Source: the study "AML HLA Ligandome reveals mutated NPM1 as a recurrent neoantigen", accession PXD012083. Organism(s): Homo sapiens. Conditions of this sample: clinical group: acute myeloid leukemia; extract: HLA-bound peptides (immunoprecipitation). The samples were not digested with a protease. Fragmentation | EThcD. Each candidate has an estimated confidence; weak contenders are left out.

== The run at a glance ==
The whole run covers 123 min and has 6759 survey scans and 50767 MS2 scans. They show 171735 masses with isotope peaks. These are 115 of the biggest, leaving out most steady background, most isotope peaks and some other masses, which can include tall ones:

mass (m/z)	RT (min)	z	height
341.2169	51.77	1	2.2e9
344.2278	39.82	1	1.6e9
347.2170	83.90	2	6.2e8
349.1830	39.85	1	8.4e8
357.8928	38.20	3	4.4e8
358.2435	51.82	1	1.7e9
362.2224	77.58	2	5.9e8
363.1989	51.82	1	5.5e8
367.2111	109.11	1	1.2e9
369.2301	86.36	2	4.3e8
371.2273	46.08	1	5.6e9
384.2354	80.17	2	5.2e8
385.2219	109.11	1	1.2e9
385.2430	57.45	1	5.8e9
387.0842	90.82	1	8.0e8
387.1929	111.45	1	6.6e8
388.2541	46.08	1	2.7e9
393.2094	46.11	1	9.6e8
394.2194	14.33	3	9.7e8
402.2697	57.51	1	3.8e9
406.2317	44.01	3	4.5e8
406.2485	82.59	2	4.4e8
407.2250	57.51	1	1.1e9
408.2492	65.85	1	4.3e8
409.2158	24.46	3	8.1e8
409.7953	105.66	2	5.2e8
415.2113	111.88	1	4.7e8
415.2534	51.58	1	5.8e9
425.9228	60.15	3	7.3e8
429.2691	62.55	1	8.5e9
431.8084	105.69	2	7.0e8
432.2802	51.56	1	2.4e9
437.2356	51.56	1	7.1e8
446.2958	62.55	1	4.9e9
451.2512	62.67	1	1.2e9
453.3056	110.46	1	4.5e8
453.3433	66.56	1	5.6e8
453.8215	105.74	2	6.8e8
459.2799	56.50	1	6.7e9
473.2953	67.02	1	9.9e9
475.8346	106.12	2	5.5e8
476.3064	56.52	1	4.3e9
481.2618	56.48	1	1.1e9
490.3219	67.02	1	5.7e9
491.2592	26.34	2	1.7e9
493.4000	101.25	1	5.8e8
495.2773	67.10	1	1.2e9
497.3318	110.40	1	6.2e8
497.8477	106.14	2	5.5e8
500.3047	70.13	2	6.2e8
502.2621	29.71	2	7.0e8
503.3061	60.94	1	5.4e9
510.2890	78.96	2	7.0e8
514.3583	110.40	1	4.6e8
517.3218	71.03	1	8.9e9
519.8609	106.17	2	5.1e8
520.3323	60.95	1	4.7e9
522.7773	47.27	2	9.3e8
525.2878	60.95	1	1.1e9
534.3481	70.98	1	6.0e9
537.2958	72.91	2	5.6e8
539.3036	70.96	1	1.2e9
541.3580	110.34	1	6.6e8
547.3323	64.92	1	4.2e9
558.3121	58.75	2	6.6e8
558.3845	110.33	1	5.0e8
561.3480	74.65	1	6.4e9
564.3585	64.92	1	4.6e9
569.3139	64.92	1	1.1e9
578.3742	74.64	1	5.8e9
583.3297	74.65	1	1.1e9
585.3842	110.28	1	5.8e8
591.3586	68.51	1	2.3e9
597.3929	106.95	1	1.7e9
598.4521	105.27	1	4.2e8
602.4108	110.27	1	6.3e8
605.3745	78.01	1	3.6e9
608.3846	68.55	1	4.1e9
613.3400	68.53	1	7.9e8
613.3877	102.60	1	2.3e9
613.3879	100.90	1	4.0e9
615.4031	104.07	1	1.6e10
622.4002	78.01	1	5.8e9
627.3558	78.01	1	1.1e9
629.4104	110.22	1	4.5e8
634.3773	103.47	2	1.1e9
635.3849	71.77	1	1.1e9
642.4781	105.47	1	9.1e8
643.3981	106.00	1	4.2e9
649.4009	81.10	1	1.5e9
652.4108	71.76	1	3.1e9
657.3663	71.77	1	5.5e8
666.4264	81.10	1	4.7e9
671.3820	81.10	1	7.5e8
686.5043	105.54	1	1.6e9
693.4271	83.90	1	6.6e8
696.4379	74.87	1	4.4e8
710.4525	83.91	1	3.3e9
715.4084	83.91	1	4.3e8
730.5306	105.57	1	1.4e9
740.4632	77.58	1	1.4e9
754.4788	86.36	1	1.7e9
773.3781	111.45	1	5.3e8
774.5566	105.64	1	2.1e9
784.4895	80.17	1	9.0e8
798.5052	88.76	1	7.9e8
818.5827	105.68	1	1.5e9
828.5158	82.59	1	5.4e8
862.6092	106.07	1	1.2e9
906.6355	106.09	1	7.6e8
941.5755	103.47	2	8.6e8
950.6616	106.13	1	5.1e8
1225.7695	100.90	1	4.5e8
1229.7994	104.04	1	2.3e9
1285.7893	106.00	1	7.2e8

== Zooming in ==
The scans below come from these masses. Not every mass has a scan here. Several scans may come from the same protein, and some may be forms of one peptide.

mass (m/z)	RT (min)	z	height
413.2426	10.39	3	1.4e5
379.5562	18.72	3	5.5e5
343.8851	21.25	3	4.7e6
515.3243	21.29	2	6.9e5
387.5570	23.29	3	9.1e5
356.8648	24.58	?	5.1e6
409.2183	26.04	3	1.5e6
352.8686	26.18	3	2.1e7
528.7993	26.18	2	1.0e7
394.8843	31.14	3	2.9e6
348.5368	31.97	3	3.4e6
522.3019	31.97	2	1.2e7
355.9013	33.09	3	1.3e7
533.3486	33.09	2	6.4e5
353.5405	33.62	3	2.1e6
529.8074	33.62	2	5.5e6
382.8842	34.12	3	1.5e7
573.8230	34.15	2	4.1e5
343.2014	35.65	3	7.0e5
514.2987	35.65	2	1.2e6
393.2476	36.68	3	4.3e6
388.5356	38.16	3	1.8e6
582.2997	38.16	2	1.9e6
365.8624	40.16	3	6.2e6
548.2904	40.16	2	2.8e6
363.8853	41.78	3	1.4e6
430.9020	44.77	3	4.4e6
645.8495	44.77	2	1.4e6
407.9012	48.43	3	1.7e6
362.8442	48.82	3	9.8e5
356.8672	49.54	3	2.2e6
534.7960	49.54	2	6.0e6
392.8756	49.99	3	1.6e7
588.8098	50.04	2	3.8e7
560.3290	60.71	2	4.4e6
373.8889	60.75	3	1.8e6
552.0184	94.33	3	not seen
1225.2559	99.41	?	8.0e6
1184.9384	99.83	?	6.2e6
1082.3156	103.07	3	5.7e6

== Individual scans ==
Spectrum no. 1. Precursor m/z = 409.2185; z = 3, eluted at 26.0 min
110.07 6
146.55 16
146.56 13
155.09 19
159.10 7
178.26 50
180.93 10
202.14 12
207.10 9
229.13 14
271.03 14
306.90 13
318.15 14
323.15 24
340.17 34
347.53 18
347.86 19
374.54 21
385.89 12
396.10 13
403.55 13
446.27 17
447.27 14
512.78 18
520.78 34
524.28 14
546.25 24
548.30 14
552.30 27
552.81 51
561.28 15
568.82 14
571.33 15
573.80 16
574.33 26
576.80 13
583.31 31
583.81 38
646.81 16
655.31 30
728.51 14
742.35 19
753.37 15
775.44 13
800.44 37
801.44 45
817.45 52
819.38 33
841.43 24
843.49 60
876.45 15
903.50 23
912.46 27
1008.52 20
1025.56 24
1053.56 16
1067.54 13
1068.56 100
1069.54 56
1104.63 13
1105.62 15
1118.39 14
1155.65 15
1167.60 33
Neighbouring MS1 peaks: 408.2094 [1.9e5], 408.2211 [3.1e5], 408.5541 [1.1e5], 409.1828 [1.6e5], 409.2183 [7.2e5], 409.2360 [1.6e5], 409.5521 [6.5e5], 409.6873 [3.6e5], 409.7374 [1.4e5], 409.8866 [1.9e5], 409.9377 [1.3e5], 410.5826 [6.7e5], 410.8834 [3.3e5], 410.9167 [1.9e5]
Fragment annotation: 903.50 = y8; 520.78 = y9++; 159.10 = z1; 512.78 = z9++; 548.30 = z10++; 323.15 = b3; 340.17 = c3; 655.31 = c6; 742.35 = c7; 912.46 = c9; 1068.56 = c10; 571.33 = y5-NH3; 1067.54 = c10-H; 110.07 = imm H
Suggested sequence: NAHDLSSVARR
Conf.: 99%
Protein: Probable ATP-dependent RNA helicase DHX40 (DHX40, Q8IX18)

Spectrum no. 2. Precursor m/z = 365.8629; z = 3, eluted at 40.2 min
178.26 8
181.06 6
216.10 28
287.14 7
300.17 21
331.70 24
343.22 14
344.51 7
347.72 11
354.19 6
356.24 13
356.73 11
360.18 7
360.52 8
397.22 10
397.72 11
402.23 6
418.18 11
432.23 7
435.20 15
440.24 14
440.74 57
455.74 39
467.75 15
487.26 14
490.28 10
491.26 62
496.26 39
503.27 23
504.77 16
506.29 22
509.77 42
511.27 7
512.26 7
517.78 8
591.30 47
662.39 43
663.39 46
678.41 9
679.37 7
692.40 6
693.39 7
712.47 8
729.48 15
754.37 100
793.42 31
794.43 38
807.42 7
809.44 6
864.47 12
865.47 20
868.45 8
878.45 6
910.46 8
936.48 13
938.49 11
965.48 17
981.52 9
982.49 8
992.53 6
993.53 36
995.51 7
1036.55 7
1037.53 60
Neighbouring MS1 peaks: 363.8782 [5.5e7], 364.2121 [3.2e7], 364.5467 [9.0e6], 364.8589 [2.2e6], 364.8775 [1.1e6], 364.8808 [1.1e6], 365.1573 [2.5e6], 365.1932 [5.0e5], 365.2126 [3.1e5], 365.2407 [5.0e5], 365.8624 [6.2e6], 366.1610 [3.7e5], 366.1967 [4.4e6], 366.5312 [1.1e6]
Fragment annotation: 678.41 = y5; 809.44 = y6; 440.74 = y7++; 504.77 = y8++; 343.22 = z3; 506.29 = z4; 662.39 = z5; 331.70 = z5++; 793.42 = z6; 397.22 = z6++; 864.47 = z7; 992.53 = z8; 216.10 = b2; 287.14 = b3; 418.18 = b4; 435.20 = c4; 591.30 = c5; 754.37 = c6; 910.46 = c7; 455.74 = c7++; 981.52 = c8; 491.26 = c8++; 432.23 = y7-NH3++; 496.26 = y8-NH3++; 663.39 = z5+H; 794.43 = z6+H; 993.53 = z8+H; 360.18 = p-NH3+++; 360.52 = p-NH3+++ M+1
Suggested sequence: SQAMRYRAL
Conf.: 99%
Protein: General transcription factor 3C polypeptide 1 (GTF3C1, Q12789)

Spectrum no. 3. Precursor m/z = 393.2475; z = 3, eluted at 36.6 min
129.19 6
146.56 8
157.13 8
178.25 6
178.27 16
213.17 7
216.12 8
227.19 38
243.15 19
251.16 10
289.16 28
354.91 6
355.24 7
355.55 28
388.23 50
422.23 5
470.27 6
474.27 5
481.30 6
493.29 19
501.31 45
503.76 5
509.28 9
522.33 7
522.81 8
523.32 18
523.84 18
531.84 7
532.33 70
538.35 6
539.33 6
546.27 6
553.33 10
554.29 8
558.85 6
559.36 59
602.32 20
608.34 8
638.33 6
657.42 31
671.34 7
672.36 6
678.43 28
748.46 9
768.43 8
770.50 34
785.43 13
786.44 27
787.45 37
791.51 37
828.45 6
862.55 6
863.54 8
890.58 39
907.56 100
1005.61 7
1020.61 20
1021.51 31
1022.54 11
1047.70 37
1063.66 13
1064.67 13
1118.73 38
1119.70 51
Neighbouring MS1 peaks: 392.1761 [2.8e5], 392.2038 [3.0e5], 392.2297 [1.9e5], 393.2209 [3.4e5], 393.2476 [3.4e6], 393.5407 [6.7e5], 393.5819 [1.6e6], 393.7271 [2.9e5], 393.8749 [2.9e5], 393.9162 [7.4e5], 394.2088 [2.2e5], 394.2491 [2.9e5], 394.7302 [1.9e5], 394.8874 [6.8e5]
Fragment annotation: 538.35 = y4; 354.91 = y8+++; 522.33 = z4; 678.43 = z5; 791.51 = z6; 890.58 = z7; 523.84 = z8++; 289.16 = c2; 388.23 = c3; 501.31 = c4; 251.16 = c4++; 657.42 = c5; 770.50 = c6; 907.56 = c7; 1063.66 = c8; 532.33 = c8++; 1047.70 = z8+H; 355.24 = y8+++ M+1
Suggested sequence: DRVLRIHRI
Conf.: 99%
Protein: WD repeat-containing protein 74 (WDR74, Q6RFH5)

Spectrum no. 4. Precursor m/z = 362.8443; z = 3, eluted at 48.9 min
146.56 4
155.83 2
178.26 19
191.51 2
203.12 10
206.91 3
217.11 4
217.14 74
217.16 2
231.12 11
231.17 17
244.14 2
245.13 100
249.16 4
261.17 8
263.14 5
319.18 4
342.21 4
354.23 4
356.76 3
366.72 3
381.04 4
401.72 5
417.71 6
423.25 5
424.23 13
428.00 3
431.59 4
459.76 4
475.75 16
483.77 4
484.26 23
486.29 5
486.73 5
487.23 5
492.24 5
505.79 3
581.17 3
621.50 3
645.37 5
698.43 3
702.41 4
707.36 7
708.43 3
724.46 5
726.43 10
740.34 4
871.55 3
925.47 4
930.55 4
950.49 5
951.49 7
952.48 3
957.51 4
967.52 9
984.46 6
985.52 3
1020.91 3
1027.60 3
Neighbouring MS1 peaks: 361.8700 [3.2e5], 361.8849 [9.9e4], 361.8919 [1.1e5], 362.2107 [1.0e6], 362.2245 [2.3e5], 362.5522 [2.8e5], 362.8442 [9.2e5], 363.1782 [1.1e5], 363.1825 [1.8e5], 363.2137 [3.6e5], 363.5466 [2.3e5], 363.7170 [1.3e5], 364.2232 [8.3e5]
Fragment annotation: nothing assigned
Suggested sequence: no reliable match

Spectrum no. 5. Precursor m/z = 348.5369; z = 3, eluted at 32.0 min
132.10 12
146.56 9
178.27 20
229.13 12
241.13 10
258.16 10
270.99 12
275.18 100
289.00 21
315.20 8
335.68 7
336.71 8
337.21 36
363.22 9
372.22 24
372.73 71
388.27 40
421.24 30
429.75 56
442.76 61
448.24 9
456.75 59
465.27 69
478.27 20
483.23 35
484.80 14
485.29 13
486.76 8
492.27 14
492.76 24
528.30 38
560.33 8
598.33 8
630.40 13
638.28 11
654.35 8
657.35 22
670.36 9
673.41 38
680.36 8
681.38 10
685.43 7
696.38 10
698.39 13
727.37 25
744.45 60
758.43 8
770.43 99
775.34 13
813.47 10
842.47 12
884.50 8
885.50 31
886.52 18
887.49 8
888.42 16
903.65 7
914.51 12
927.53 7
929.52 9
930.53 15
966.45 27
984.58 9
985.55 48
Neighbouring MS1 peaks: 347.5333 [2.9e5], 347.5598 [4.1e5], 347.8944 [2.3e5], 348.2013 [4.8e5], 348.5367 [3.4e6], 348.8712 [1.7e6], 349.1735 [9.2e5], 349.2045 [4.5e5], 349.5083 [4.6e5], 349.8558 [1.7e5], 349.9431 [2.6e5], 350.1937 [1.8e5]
Fragment annotation: 132.10 = y1; 528.30 = z5; 657.35 = z6; 770.43 = z7; 258.16 = b2; 421.24 = b7++; 456.75 = b8++; 275.18 = c2; 388.27 = c3; 673.41 = c5; 337.21 = c5++; 744.45 = c6; 372.73 = c6++; 429.75 = c7++; 465.27 = c8++; 927.53 = z8+H; 241.13 = b2-NH3; 448.24 = b8-NH3++
Suggested sequence: TRLERANAL
Conf.: 99%
Protein: Ras association domain-containing protein 1 (RASSF1, Q9NS23)

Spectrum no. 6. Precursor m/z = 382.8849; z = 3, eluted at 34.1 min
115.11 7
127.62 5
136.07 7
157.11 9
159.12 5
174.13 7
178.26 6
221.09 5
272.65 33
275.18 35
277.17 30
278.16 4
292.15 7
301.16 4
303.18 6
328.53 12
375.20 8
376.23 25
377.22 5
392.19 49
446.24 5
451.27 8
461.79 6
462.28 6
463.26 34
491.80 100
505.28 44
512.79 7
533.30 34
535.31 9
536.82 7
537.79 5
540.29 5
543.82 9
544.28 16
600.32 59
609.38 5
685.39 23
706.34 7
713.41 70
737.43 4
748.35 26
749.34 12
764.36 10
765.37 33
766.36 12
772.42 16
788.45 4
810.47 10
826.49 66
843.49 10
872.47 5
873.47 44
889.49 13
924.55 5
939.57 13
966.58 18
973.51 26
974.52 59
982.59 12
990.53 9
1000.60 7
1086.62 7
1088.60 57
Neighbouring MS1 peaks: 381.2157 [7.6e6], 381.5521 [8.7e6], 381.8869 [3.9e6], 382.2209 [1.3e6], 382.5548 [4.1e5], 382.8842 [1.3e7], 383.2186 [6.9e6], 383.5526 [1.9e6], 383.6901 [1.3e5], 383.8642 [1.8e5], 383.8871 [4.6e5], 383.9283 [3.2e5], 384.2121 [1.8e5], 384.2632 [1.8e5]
Fragment annotation: 451.27 = y3; 788.45 = y6; 889.49 = y7; 990.53 = y8; 685.39 = z5; 772.42 = z6; 873.47 = z7; 974.52 = z8; 446.24 = b4; 292.15 = b5++; 174.13 = c1; 275.18 = c2; 376.23 = c3; 463.26 = c4; 600.32 = c5; 713.41 = c6; 826.49 = c7; 982.59 = c8; 491.80 = c8++; 872.47 = y7-NH3; 973.51 = y8-NH3; 136.07 = imm Y
Suggested sequence: RTTSHLLRY
Conf.: 99%
Protein: Histone-lysine N-methyltransferase 2A (KMT2A, Q03164)

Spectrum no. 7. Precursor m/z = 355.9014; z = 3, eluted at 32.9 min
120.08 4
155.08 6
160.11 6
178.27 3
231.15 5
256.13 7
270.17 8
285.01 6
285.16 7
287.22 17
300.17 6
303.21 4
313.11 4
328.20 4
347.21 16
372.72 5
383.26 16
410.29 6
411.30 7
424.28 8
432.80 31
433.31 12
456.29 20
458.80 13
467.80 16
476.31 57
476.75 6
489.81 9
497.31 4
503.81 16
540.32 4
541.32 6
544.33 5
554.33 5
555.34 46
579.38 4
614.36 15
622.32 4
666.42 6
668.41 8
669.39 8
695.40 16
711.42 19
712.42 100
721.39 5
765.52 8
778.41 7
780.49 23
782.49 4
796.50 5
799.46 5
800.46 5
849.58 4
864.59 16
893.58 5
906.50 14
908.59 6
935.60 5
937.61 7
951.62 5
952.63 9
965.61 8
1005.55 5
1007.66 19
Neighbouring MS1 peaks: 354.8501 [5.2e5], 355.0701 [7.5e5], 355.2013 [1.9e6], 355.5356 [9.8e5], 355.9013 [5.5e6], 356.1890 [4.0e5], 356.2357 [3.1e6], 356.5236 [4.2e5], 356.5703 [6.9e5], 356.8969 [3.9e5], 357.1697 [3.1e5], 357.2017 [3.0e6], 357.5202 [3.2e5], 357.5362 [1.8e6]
Fragment annotation: 668.41 = y6; 796.50 = y7; 555.34 = z5; 780.49 = z7; 424.28 = b7++; 467.80 = b8++; 287.22 = c2; 765.52 = c6; 383.26 = c6++; 864.59 = c7; 432.80 = c7++; 951.62 = c8; 476.31 = c8++; 554.33 = y5-NH3; 458.80 = b8-H2O++
Suggested sequence: LRKPRPVSL
Conf.: 99%
Protein: General transcription factor 3C polypeptide 1 (GTF3C1, Q12789)

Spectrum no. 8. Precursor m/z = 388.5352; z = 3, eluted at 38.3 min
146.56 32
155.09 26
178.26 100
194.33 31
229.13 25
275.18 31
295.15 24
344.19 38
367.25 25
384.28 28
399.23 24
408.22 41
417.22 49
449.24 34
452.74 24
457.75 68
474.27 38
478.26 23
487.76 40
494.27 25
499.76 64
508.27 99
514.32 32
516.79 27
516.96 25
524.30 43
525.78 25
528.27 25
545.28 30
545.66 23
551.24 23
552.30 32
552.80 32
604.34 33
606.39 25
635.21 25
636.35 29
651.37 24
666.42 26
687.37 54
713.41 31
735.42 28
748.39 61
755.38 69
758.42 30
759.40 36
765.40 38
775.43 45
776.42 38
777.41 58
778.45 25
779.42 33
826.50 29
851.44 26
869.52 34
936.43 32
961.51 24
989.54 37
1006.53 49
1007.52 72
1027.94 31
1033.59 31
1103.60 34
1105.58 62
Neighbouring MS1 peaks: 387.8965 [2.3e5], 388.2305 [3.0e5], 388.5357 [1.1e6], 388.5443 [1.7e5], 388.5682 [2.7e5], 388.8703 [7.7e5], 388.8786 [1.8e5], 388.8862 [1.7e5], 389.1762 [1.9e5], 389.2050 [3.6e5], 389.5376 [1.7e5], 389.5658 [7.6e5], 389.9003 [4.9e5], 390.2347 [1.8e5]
Fragment annotation: 494.27 = y4; 748.39 = z6; 452.74 = z7++; 449.24 = b7++; 499.76 = b8++; 417.22 = c3; 687.37 = c5; 344.19 = c5++; 408.22 = c6++; 457.75 = c7++; 508.27 = c8++
Suggested sequence: DQRNRQVTF
Conf.: 99%
Protein: Myocyte-specific enhancer factor 2B (MEF2B, Q02080)

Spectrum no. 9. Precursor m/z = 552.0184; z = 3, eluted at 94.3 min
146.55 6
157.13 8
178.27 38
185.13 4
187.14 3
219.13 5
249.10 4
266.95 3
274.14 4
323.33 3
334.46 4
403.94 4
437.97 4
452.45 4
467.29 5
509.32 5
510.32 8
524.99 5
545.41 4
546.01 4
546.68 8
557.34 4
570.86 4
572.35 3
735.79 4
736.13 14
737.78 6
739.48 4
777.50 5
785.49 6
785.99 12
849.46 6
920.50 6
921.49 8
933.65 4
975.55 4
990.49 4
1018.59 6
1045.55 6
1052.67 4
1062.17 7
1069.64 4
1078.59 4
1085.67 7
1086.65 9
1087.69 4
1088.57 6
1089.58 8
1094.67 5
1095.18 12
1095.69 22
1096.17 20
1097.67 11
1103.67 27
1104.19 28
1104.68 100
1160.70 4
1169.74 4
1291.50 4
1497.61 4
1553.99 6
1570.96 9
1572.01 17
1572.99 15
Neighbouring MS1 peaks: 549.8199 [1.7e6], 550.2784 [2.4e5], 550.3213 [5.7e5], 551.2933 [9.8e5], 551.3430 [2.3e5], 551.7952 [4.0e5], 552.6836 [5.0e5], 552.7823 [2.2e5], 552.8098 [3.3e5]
Fragment annotation: nothing assigned
Suggested sequence: no reliable match

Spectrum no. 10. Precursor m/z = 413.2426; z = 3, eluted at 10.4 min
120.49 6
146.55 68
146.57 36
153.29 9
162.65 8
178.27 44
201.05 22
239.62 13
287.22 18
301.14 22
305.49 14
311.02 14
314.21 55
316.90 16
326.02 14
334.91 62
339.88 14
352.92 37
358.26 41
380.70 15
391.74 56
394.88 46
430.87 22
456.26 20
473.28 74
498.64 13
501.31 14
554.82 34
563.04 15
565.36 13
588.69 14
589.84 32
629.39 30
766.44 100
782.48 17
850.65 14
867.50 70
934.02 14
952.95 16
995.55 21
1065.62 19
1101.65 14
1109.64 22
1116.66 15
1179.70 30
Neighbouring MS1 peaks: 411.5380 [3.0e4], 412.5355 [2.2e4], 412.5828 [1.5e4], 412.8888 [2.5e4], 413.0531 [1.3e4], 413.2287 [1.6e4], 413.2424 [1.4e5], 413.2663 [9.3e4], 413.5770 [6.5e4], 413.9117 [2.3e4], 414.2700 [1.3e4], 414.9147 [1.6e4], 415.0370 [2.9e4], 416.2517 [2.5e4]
Fragment annotation: 782.48 = y6; 391.74 = y6++; 629.39 = z5; 456.26 = b4; 287.22 = c2; 358.26 = c3; 473.28 = c4; 766.44 = c6; 867.50 = c7; 995.55 = c8; 554.82 = c9++
Suggested sequence: RLADHRTQIK
Conf.: 99%
Protein: Guanine nucleotide exchange protein SMCR8 (SMCR8, Q8TEV9)

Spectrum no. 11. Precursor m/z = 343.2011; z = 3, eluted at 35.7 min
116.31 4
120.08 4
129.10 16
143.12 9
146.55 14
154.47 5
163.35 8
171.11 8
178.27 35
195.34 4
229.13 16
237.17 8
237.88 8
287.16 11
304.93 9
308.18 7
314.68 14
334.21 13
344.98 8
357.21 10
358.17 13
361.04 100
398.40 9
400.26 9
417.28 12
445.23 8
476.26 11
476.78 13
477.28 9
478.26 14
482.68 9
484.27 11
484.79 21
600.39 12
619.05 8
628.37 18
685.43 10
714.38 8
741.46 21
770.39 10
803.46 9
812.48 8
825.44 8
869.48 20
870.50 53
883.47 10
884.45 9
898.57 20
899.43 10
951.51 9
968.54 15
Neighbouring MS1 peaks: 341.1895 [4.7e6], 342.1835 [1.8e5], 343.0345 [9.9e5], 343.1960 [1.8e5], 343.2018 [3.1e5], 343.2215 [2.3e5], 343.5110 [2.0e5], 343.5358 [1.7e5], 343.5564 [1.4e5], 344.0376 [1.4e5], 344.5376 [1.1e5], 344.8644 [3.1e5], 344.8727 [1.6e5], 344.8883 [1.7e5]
Fragment annotation: 770.39 = z7; 883.47 = z8; 400.26 = b4; 417.28 = c4; 628.37 = c6; 741.46 = c7; 870.50 = c8
Suggested sequence: KIASNPLER
Conf.: 99%
Protein: Protein TASOR (TASOR, Q9UK61)

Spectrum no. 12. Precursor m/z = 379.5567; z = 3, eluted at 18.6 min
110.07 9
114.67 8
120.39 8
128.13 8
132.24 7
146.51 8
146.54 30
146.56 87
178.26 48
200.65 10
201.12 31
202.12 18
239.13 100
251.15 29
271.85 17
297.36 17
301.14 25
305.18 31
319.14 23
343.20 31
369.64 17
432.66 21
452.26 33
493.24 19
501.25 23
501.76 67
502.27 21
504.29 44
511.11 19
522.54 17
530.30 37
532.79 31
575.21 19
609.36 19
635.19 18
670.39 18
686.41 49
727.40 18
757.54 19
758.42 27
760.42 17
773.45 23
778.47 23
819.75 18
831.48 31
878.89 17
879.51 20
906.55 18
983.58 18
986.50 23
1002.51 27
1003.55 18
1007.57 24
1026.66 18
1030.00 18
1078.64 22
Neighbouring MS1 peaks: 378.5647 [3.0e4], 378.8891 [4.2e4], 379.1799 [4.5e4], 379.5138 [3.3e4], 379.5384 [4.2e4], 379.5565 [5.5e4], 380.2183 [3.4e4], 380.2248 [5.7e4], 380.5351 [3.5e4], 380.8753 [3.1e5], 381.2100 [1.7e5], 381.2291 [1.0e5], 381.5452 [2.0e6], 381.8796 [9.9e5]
Fragment annotation: 530.30 = z5; 686.41 = z6; 773.45 = z7; 983.58 = z9; 251.15 = b2; 452.26 = c4; 778.47 = c7; 879.51 = c8; 1007.57 = c9; 504.29 = c9++; 343.20 = y6-NH3++; 110.07 = imm H
Suggested sequence: HLPSRGITQK
Conf.: 99%
Protein: Nuclear pore complex protein Nup205 (NUP205, Q92621)

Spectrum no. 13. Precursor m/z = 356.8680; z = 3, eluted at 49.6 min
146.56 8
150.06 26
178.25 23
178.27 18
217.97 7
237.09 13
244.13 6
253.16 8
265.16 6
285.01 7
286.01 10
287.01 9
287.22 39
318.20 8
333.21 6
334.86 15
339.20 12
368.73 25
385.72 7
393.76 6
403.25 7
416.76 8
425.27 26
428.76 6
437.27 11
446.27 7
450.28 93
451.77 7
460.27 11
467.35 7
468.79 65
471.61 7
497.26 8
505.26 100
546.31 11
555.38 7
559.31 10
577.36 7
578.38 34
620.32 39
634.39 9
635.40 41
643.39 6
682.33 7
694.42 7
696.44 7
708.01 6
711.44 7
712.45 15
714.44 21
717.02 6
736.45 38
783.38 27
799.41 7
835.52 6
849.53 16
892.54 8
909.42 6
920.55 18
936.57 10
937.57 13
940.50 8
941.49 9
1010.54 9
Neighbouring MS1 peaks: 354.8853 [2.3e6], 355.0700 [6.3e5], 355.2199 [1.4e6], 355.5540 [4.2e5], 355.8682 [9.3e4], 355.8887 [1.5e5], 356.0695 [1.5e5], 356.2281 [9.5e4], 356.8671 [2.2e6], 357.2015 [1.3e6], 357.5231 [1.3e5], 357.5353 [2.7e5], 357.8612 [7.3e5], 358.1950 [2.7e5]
Fragment annotation: 150.06 = y1; 237.09 = y2; 799.41 = y7; 620.32 = z6; 783.38 = z7; 416.76 = b7++; 460.27 = b8++; 287.22 = c2; 450.28 = c3; 578.38 = c4; 635.40 = c5; 318.20 = c5++; 736.45 = c6; 368.73 = c6++; 849.53 = c7; 425.27 = c7++; 936.57 = c8; 468.79 = c8++; 940.50 = z8+H; 253.16 = b2-NH3; 634.39 = c5-H
Suggested sequence: LRYKGTLSM
Conf.: 99%
Protein: Nonsense-mediated mRNA decay factor SMG9 (SMG9, Q9H0W8)

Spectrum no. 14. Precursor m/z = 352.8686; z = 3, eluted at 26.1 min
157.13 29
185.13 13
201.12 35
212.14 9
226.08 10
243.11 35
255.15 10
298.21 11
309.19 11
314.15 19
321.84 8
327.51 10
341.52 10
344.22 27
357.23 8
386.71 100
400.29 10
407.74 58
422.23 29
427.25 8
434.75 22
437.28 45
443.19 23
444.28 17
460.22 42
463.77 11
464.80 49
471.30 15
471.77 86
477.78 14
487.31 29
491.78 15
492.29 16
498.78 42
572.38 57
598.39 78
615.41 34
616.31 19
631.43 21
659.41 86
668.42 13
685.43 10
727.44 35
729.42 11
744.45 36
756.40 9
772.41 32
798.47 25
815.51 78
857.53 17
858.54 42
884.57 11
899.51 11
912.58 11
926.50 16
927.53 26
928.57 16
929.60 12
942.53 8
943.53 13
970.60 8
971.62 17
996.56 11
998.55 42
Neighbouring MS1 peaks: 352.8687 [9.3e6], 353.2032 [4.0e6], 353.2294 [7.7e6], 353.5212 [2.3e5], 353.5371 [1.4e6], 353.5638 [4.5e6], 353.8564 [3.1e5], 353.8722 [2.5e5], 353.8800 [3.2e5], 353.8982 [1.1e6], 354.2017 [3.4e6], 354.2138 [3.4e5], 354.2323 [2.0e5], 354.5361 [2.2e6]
Fragment annotation: 407.74 = y7++; 598.39 = z5; 727.44 = z6; 798.47 = z7; 463.77 = z8++; 243.11 = b2; 314.15 = b3; 443.19 = b4; 460.22 = c4; 616.31 = c5; 772.41 = c6; 386.71 = c6++; 422.23 = c7++; 942.53 = c8; 471.77 = c8++; 927.53 = z8+H; 226.08 = b2-NH3
Suggested sequence: NQAERRAVL
Conf.: 99%
Protein: Hypoxia up-regulated protein 1 (HYOU1, Q9Y4L1)

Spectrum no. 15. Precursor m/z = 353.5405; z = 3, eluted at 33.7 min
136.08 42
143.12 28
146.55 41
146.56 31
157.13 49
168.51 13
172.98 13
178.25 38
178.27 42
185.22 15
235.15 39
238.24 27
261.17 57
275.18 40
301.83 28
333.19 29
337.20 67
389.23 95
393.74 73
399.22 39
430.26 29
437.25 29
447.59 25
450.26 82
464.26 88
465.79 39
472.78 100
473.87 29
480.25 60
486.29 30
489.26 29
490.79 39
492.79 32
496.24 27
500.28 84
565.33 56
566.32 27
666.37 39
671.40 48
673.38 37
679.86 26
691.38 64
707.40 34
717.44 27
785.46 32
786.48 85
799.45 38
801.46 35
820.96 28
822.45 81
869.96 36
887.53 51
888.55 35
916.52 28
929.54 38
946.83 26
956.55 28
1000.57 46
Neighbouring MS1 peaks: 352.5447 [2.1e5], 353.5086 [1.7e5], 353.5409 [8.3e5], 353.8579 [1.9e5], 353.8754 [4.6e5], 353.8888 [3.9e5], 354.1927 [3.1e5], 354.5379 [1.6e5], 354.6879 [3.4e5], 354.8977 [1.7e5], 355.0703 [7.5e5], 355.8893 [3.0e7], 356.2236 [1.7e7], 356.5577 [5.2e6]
Fragment annotation: 486.29 = y8++; 671.40 = z6; 799.45 = z7; 464.26 = b8++; 261.17 = c2; 389.23 = c3; 673.38 = c5; 337.20 = c5++; 786.48 = c6; 393.74 = c6++; 437.25 = c7++; 472.78 = c8++; 785.46 = c6-H
Suggested sequence: SRQQRLSAL
Conf.: 99%
Protein: DDB1- and CUL4-associated factor 5 (DCAF5, Q96JK2)

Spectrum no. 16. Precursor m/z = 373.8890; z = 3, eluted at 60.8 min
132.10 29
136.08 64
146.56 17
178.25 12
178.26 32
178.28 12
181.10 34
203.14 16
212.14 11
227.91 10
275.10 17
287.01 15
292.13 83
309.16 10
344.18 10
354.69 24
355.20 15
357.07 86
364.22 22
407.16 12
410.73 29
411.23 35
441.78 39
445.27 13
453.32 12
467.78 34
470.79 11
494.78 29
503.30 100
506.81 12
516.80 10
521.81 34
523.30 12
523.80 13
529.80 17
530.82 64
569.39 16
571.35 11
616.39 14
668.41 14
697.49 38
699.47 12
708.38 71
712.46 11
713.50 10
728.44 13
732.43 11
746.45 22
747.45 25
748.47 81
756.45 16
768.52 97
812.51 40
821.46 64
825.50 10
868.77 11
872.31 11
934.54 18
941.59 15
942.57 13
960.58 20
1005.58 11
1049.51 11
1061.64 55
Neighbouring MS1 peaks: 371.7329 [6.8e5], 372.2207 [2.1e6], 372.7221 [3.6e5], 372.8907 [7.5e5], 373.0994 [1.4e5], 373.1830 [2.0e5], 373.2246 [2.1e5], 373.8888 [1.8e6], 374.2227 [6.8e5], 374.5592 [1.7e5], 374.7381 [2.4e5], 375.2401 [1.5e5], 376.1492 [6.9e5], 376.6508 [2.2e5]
Fragment annotation: 132.10 = y1; 203.14 = y2; 713.50 = y6; 569.39 = z5; 697.49 = z6; 812.51 = z7; 470.79 = z8++; 292.13 = b2; 407.16 = b3; 494.78 = b8++; 181.10 = c1; 309.16 = c2; 708.38 = c5; 354.69 = c5++; 821.46 = c6; 411.23 = c6++; 934.54 = c7; 467.78 = c7++; 1005.58 = c8; 503.30 = c8++; 275.10 = b2-NH3; 136.08 = imm Y
Suggested sequence: YQDKRLLAL
Conf.: 99%
Protein: DDB1- and CUL4-associated factor 5 (DCAF5, Q96JK2)

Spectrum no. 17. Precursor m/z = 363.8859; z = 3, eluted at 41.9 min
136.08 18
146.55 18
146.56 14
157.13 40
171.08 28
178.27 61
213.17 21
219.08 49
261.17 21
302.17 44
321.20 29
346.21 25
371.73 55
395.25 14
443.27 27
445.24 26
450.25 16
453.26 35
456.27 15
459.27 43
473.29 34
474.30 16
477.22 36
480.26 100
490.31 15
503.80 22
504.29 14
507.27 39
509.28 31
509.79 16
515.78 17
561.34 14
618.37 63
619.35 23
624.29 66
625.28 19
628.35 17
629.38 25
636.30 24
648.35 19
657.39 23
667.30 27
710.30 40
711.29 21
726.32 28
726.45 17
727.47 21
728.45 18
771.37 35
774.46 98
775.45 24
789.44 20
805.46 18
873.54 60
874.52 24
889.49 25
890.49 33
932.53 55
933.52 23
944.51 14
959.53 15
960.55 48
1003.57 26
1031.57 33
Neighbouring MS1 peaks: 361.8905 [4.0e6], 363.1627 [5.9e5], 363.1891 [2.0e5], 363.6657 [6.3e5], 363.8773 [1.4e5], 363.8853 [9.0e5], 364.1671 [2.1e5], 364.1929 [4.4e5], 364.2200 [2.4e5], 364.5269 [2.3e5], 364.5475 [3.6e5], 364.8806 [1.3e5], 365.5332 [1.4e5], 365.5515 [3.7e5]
Fragment annotation: 371.73 = y7++; 453.26 = y8++; 473.29 = z4; 629.38 = z6; 889.49 = z8; 445.24 = b4; 561.34 = c5; 618.37 = c6; 774.46 = c7; 873.54 = c8; 960.55 = c9; 474.30 = z4+H; 157.13 = a2; 136.08 = imm Y
Suggested sequence: ALYPVGRVSK
Conf.: 99%
Protein: Histone-lysine N-methyltransferase 2A (KMT2A, Q03164)

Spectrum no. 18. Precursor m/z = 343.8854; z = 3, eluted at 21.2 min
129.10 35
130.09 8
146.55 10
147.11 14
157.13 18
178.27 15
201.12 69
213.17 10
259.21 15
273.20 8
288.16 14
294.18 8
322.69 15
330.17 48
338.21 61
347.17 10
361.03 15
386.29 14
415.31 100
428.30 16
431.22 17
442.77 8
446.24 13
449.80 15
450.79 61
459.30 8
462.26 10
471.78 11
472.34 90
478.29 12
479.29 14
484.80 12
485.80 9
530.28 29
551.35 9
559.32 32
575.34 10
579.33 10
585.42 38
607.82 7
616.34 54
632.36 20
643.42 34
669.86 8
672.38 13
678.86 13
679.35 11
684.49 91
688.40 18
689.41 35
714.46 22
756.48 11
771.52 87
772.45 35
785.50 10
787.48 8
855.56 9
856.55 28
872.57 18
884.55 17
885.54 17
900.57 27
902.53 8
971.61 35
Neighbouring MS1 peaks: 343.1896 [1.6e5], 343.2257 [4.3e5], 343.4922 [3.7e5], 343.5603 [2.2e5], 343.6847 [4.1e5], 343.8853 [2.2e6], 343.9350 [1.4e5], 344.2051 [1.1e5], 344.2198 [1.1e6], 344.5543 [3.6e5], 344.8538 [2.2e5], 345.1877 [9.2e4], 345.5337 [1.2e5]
Fragment annotation: 147.11 = y1; 462.26 = y4; 575.34 = y5; 632.36 = y6; 347.17 = z3; 446.24 = z4; 559.32 = z5; 616.34 = z6; 772.45 = z7; 885.54 = z8; 259.21 = c2; 415.31 = c3; 472.34 = c4; 585.42 = c5; 684.49 = c6; 771.52 = c7; 900.57 = c8; 450.79 = c8++; 129.10 = y1-H2O; 130.09 = y1-NH3; 442.77 = y8-NH3++; 338.21 = p-NH3+++
Suggested sequence: KLRGIVSEK
Conf.: 99%
Protein: Centromere-associated protein E (CENPE, Q02224)

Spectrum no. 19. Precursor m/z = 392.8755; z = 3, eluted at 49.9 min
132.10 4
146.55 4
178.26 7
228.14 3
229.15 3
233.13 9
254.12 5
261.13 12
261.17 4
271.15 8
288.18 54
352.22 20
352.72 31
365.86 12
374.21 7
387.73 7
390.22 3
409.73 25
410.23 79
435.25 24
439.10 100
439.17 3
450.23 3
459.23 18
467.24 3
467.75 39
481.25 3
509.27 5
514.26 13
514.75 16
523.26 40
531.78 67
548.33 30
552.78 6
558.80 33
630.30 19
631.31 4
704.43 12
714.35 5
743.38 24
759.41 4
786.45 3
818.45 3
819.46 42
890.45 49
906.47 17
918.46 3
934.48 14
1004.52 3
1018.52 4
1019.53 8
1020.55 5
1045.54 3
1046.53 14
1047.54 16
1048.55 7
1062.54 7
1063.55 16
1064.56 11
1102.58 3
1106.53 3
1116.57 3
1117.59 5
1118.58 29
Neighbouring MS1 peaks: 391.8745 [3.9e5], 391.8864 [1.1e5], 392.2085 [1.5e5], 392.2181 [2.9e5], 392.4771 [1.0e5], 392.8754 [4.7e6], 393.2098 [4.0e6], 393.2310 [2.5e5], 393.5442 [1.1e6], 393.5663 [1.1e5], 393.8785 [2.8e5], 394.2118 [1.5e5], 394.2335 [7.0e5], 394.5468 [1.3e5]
Fragment annotation: 132.10 = y1; 906.47 = y7; 630.30 = z5; 743.38 = z6; 890.45 = z7; 271.15 = b2; 459.23 = b7++; 523.26 = b8++; 288.18 = c2; 435.25 = c3; 548.33 = c4; 704.43 = c5; 352.72 = c5++; 819.46 = c6; 410.23 = c6++; 934.48 = c7; 467.75 = c7++; 1062.54 = c8; 531.78 = c8++; 1045.54 = y8-NH3; 631.31 = z5+H; 254.12 = b2-NH3; 450.23 = b7-H2O++; 514.26 = b8-H2O++; 514.75 = b8-NH3++; 818.45 = c6-H; 390.22 = a3
Suggested sequence: NRFIRDDQL
Conf.: 99%
Protein: Leucine-rich melanocyte differentiation-associated protein (LRMDA, Q9H2I8)

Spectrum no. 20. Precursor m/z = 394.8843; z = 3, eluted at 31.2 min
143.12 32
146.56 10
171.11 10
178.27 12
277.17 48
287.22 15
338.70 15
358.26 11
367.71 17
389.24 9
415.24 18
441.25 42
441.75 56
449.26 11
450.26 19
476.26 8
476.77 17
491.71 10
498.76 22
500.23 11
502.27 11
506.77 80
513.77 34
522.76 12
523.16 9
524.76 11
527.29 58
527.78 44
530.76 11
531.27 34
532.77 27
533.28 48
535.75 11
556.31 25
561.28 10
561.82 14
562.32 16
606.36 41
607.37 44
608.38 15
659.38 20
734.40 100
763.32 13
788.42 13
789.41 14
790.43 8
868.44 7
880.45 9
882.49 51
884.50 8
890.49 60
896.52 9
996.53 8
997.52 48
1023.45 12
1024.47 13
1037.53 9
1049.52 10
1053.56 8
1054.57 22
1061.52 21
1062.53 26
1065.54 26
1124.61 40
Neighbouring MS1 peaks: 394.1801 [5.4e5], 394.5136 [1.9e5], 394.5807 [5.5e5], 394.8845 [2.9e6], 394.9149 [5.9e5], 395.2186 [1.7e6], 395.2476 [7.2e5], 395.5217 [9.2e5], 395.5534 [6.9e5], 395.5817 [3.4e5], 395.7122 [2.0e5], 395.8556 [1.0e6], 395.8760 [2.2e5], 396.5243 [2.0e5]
Fragment annotation: 449.26 = y6++; 506.77 = y7++; 556.31 = y8++; 450.26 = z3; 606.36 = z4; 367.71 = z5++; 441.25 = z6++; 996.53 = z7; 498.76 = z7++; 171.11 = b2; 561.28 = b5; 734.40 = c6; 890.49 = c7; 1053.56 = c8; 527.29 = c8++; 997.52 = z7+H; 143.12 = a2
Suggested sequence: AVDFQRRYK
Conf.: 99%
Protein: 1,4-alpha-glucan-branching enzyme (GBE1, Q04446)

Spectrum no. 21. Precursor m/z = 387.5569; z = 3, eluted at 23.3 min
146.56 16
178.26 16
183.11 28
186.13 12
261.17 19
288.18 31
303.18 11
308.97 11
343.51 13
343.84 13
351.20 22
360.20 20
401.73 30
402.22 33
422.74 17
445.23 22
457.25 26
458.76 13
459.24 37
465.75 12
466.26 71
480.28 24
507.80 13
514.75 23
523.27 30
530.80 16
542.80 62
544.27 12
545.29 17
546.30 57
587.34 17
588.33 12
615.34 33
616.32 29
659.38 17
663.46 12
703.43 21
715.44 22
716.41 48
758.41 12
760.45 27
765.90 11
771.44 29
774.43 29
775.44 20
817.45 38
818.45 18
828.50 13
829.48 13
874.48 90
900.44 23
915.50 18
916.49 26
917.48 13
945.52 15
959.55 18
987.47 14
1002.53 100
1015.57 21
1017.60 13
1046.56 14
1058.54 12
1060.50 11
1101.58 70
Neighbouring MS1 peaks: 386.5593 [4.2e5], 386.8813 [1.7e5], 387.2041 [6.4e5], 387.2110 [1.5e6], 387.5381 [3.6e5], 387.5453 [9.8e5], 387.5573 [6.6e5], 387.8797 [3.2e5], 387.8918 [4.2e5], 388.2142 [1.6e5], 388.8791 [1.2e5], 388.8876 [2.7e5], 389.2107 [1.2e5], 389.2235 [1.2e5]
Fragment annotation: 703.43 = z6; 760.45 = z7; 874.48 = z8; 288.18 = c2; 402.22 = c3; 459.24 = c4; 587.34 = c5; 715.44 = c6; 828.50 = c7; 959.55 = c8; 480.28 = c8++; 530.80 = c9++
Suggested sequence: RNNGKKLMTV
Conf.: 99%
Protein: Small ribosomal subunit protein uS7 (RPS5, P46782)

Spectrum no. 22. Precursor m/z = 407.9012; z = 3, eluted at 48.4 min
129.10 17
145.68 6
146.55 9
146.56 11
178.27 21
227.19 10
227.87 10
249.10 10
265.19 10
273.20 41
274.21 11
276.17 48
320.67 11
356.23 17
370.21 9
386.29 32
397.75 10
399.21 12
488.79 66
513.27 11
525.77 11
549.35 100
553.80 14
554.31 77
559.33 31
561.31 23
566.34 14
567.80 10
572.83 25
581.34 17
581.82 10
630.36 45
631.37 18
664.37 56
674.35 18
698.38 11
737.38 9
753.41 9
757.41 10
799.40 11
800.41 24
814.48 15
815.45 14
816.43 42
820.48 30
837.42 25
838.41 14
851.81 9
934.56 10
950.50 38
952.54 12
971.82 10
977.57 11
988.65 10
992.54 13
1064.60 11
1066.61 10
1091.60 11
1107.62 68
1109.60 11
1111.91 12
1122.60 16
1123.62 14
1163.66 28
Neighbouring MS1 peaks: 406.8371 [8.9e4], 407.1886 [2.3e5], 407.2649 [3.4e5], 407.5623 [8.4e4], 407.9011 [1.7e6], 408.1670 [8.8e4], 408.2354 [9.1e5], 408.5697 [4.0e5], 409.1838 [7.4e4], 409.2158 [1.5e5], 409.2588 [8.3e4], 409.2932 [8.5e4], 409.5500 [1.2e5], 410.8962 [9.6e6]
Fragment annotation: 559.33 = z4; 674.35 = z5; 837.42 = z6; 950.50 = z7; 553.80 = z8++; 273.20 = c2; 386.29 = c3; 549.35 = c4; 664.37 = c5; 820.48 = c6; 488.79 = c7++; 1107.62 = c8; 554.31 = c8++
Suggested sequence: VRIYDRRML
Conf.: 99%
Protein: DDB1- and CUL4-associated factor 6 (DCAF6, Q58WW2)

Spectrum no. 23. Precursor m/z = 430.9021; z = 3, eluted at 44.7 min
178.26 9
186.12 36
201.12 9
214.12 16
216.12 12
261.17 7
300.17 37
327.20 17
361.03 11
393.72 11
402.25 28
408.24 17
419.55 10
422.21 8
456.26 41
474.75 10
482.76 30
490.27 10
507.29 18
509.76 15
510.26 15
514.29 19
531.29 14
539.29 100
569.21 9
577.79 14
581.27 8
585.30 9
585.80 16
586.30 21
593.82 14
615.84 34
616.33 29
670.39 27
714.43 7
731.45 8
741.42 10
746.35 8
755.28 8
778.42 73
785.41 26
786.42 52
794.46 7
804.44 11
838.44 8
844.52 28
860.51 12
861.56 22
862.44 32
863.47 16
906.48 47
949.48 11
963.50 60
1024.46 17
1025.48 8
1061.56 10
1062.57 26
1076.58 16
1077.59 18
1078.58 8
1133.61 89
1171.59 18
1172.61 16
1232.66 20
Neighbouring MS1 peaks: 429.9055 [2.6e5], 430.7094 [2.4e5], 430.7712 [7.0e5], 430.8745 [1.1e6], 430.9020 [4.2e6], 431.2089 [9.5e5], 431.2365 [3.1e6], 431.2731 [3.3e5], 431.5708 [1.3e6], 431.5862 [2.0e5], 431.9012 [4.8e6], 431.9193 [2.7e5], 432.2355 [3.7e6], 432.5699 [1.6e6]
Fragment annotation: 402.25 = y4; 482.76 = y8++; 1077.59 = y9; 539.29 = y9++; 216.12 = z2; 514.29 = z5; 670.39 = z6; 785.41 = z7; 474.75 = z8++; 1061.56 = z9; 531.29 = z9++; 214.12 = b2; 327.20 = b3; 490.27 = b4; 507.29 = c4; 778.42 = c6; 906.48 = c7; 963.50 = c8; 1076.58 = c9; 1133.61 = c10; 786.42 = z7+H; 949.48 = z8+H; 1062.57 = z9+H; 186.12 = a2
Suggested sequence: NVLYDRQGIGR
Conf.: 99%
Protein: COP9 signalosome complex subunit 6 (COPS6, Q7L5N1)

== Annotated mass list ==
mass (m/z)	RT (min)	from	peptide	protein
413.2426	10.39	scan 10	RLADHRTQIK	SMCR8
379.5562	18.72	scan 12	HLPSRGITQK	NUP205
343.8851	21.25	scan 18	KLRGIVSEK	CENPE
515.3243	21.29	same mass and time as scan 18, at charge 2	KLRGIVSEK	CENPE
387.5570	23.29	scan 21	RNNGKKLMTV	RPS5
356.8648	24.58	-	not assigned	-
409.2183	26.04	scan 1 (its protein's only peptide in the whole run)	NAHDLSSVARR	DHX40 (rests on one peptide)
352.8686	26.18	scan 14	NQAERRAVL	HYOU1
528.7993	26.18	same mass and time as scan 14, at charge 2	NQAERRAVL	HYOU1
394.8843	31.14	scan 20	AVDFQRRYK	GBE1
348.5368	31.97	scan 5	TRLERANAL	RASSF1
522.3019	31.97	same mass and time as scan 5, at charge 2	TRLERANAL	RASSF1
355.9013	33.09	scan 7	LRKPRPVSL	GTF3C1
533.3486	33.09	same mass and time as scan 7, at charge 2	LRKPRPVSL	GTF3C1
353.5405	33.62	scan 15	SRQQRLSAL	DCAF5
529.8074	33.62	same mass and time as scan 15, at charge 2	SRQQRLSAL	DCAF5
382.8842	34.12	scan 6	RTTSHLLRY	KMT2A
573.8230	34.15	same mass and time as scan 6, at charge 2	RTTSHLLRY	KMT2A
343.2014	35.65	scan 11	KIASNPLER	TASOR
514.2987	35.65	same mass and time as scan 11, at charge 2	KIASNPLER	TASOR
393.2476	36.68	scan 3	DRVLRIHRI	WDR74
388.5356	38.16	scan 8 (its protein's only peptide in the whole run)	DQRNRQVTF	MEF2B (rests on one peptide)
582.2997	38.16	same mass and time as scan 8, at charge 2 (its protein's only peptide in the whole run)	DQRNRQVTF	MEF2B (rests on one peptide)
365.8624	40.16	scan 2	SQAMRYRAL	GTF3C1
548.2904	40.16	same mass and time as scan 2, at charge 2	SQAMRYRAL	GTF3C1
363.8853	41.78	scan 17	ALYPVGRVSK	KMT2A
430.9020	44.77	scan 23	NVLYDRQGIGR	COPS6
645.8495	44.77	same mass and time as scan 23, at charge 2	NVLYDRQGIGR	COPS6
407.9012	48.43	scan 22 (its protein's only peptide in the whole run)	VRIYDRRML	DCAF6 (rests on one peptide)
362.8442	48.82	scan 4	not assigned	-
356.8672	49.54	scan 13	LRYKGTLSM	SMG9
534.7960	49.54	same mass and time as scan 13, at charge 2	LRYKGTLSM	SMG9
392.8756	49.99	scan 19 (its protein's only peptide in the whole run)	NRFIRDDQL	LRMDA (rests on one peptide)
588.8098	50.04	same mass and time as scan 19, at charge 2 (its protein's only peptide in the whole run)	NRFIRDDQL	LRMDA (rests on one peptide)
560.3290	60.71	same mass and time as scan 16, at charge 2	YQDKRLLAL	DCAF5
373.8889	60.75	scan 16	YQDKRLLAL	DCAF5
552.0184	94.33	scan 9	not assigned	-
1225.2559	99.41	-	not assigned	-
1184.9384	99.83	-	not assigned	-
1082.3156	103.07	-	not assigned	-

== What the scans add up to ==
- Scans 2 and 7: 2 peptides of General transcription factor 3C polypeptide 1 (GTF3C1, Q12789). These scans cover residues 154-162 and 2052-2060 of its 2109 residues.
- Scans 6 and 17: 2 peptides of Histone-lysine N-methyltransferase 2A (KMT2A, Q03164). These scans cover residues 904-913 and 1655-1663 of its 3969 residues.
- Scans 15 and 16: 2 peptides of DDB1- and CUL4-associated factor 5 (DCAF5, Q96JK2). These scans cover residues 508-516 and 519-527 of its 942 residues.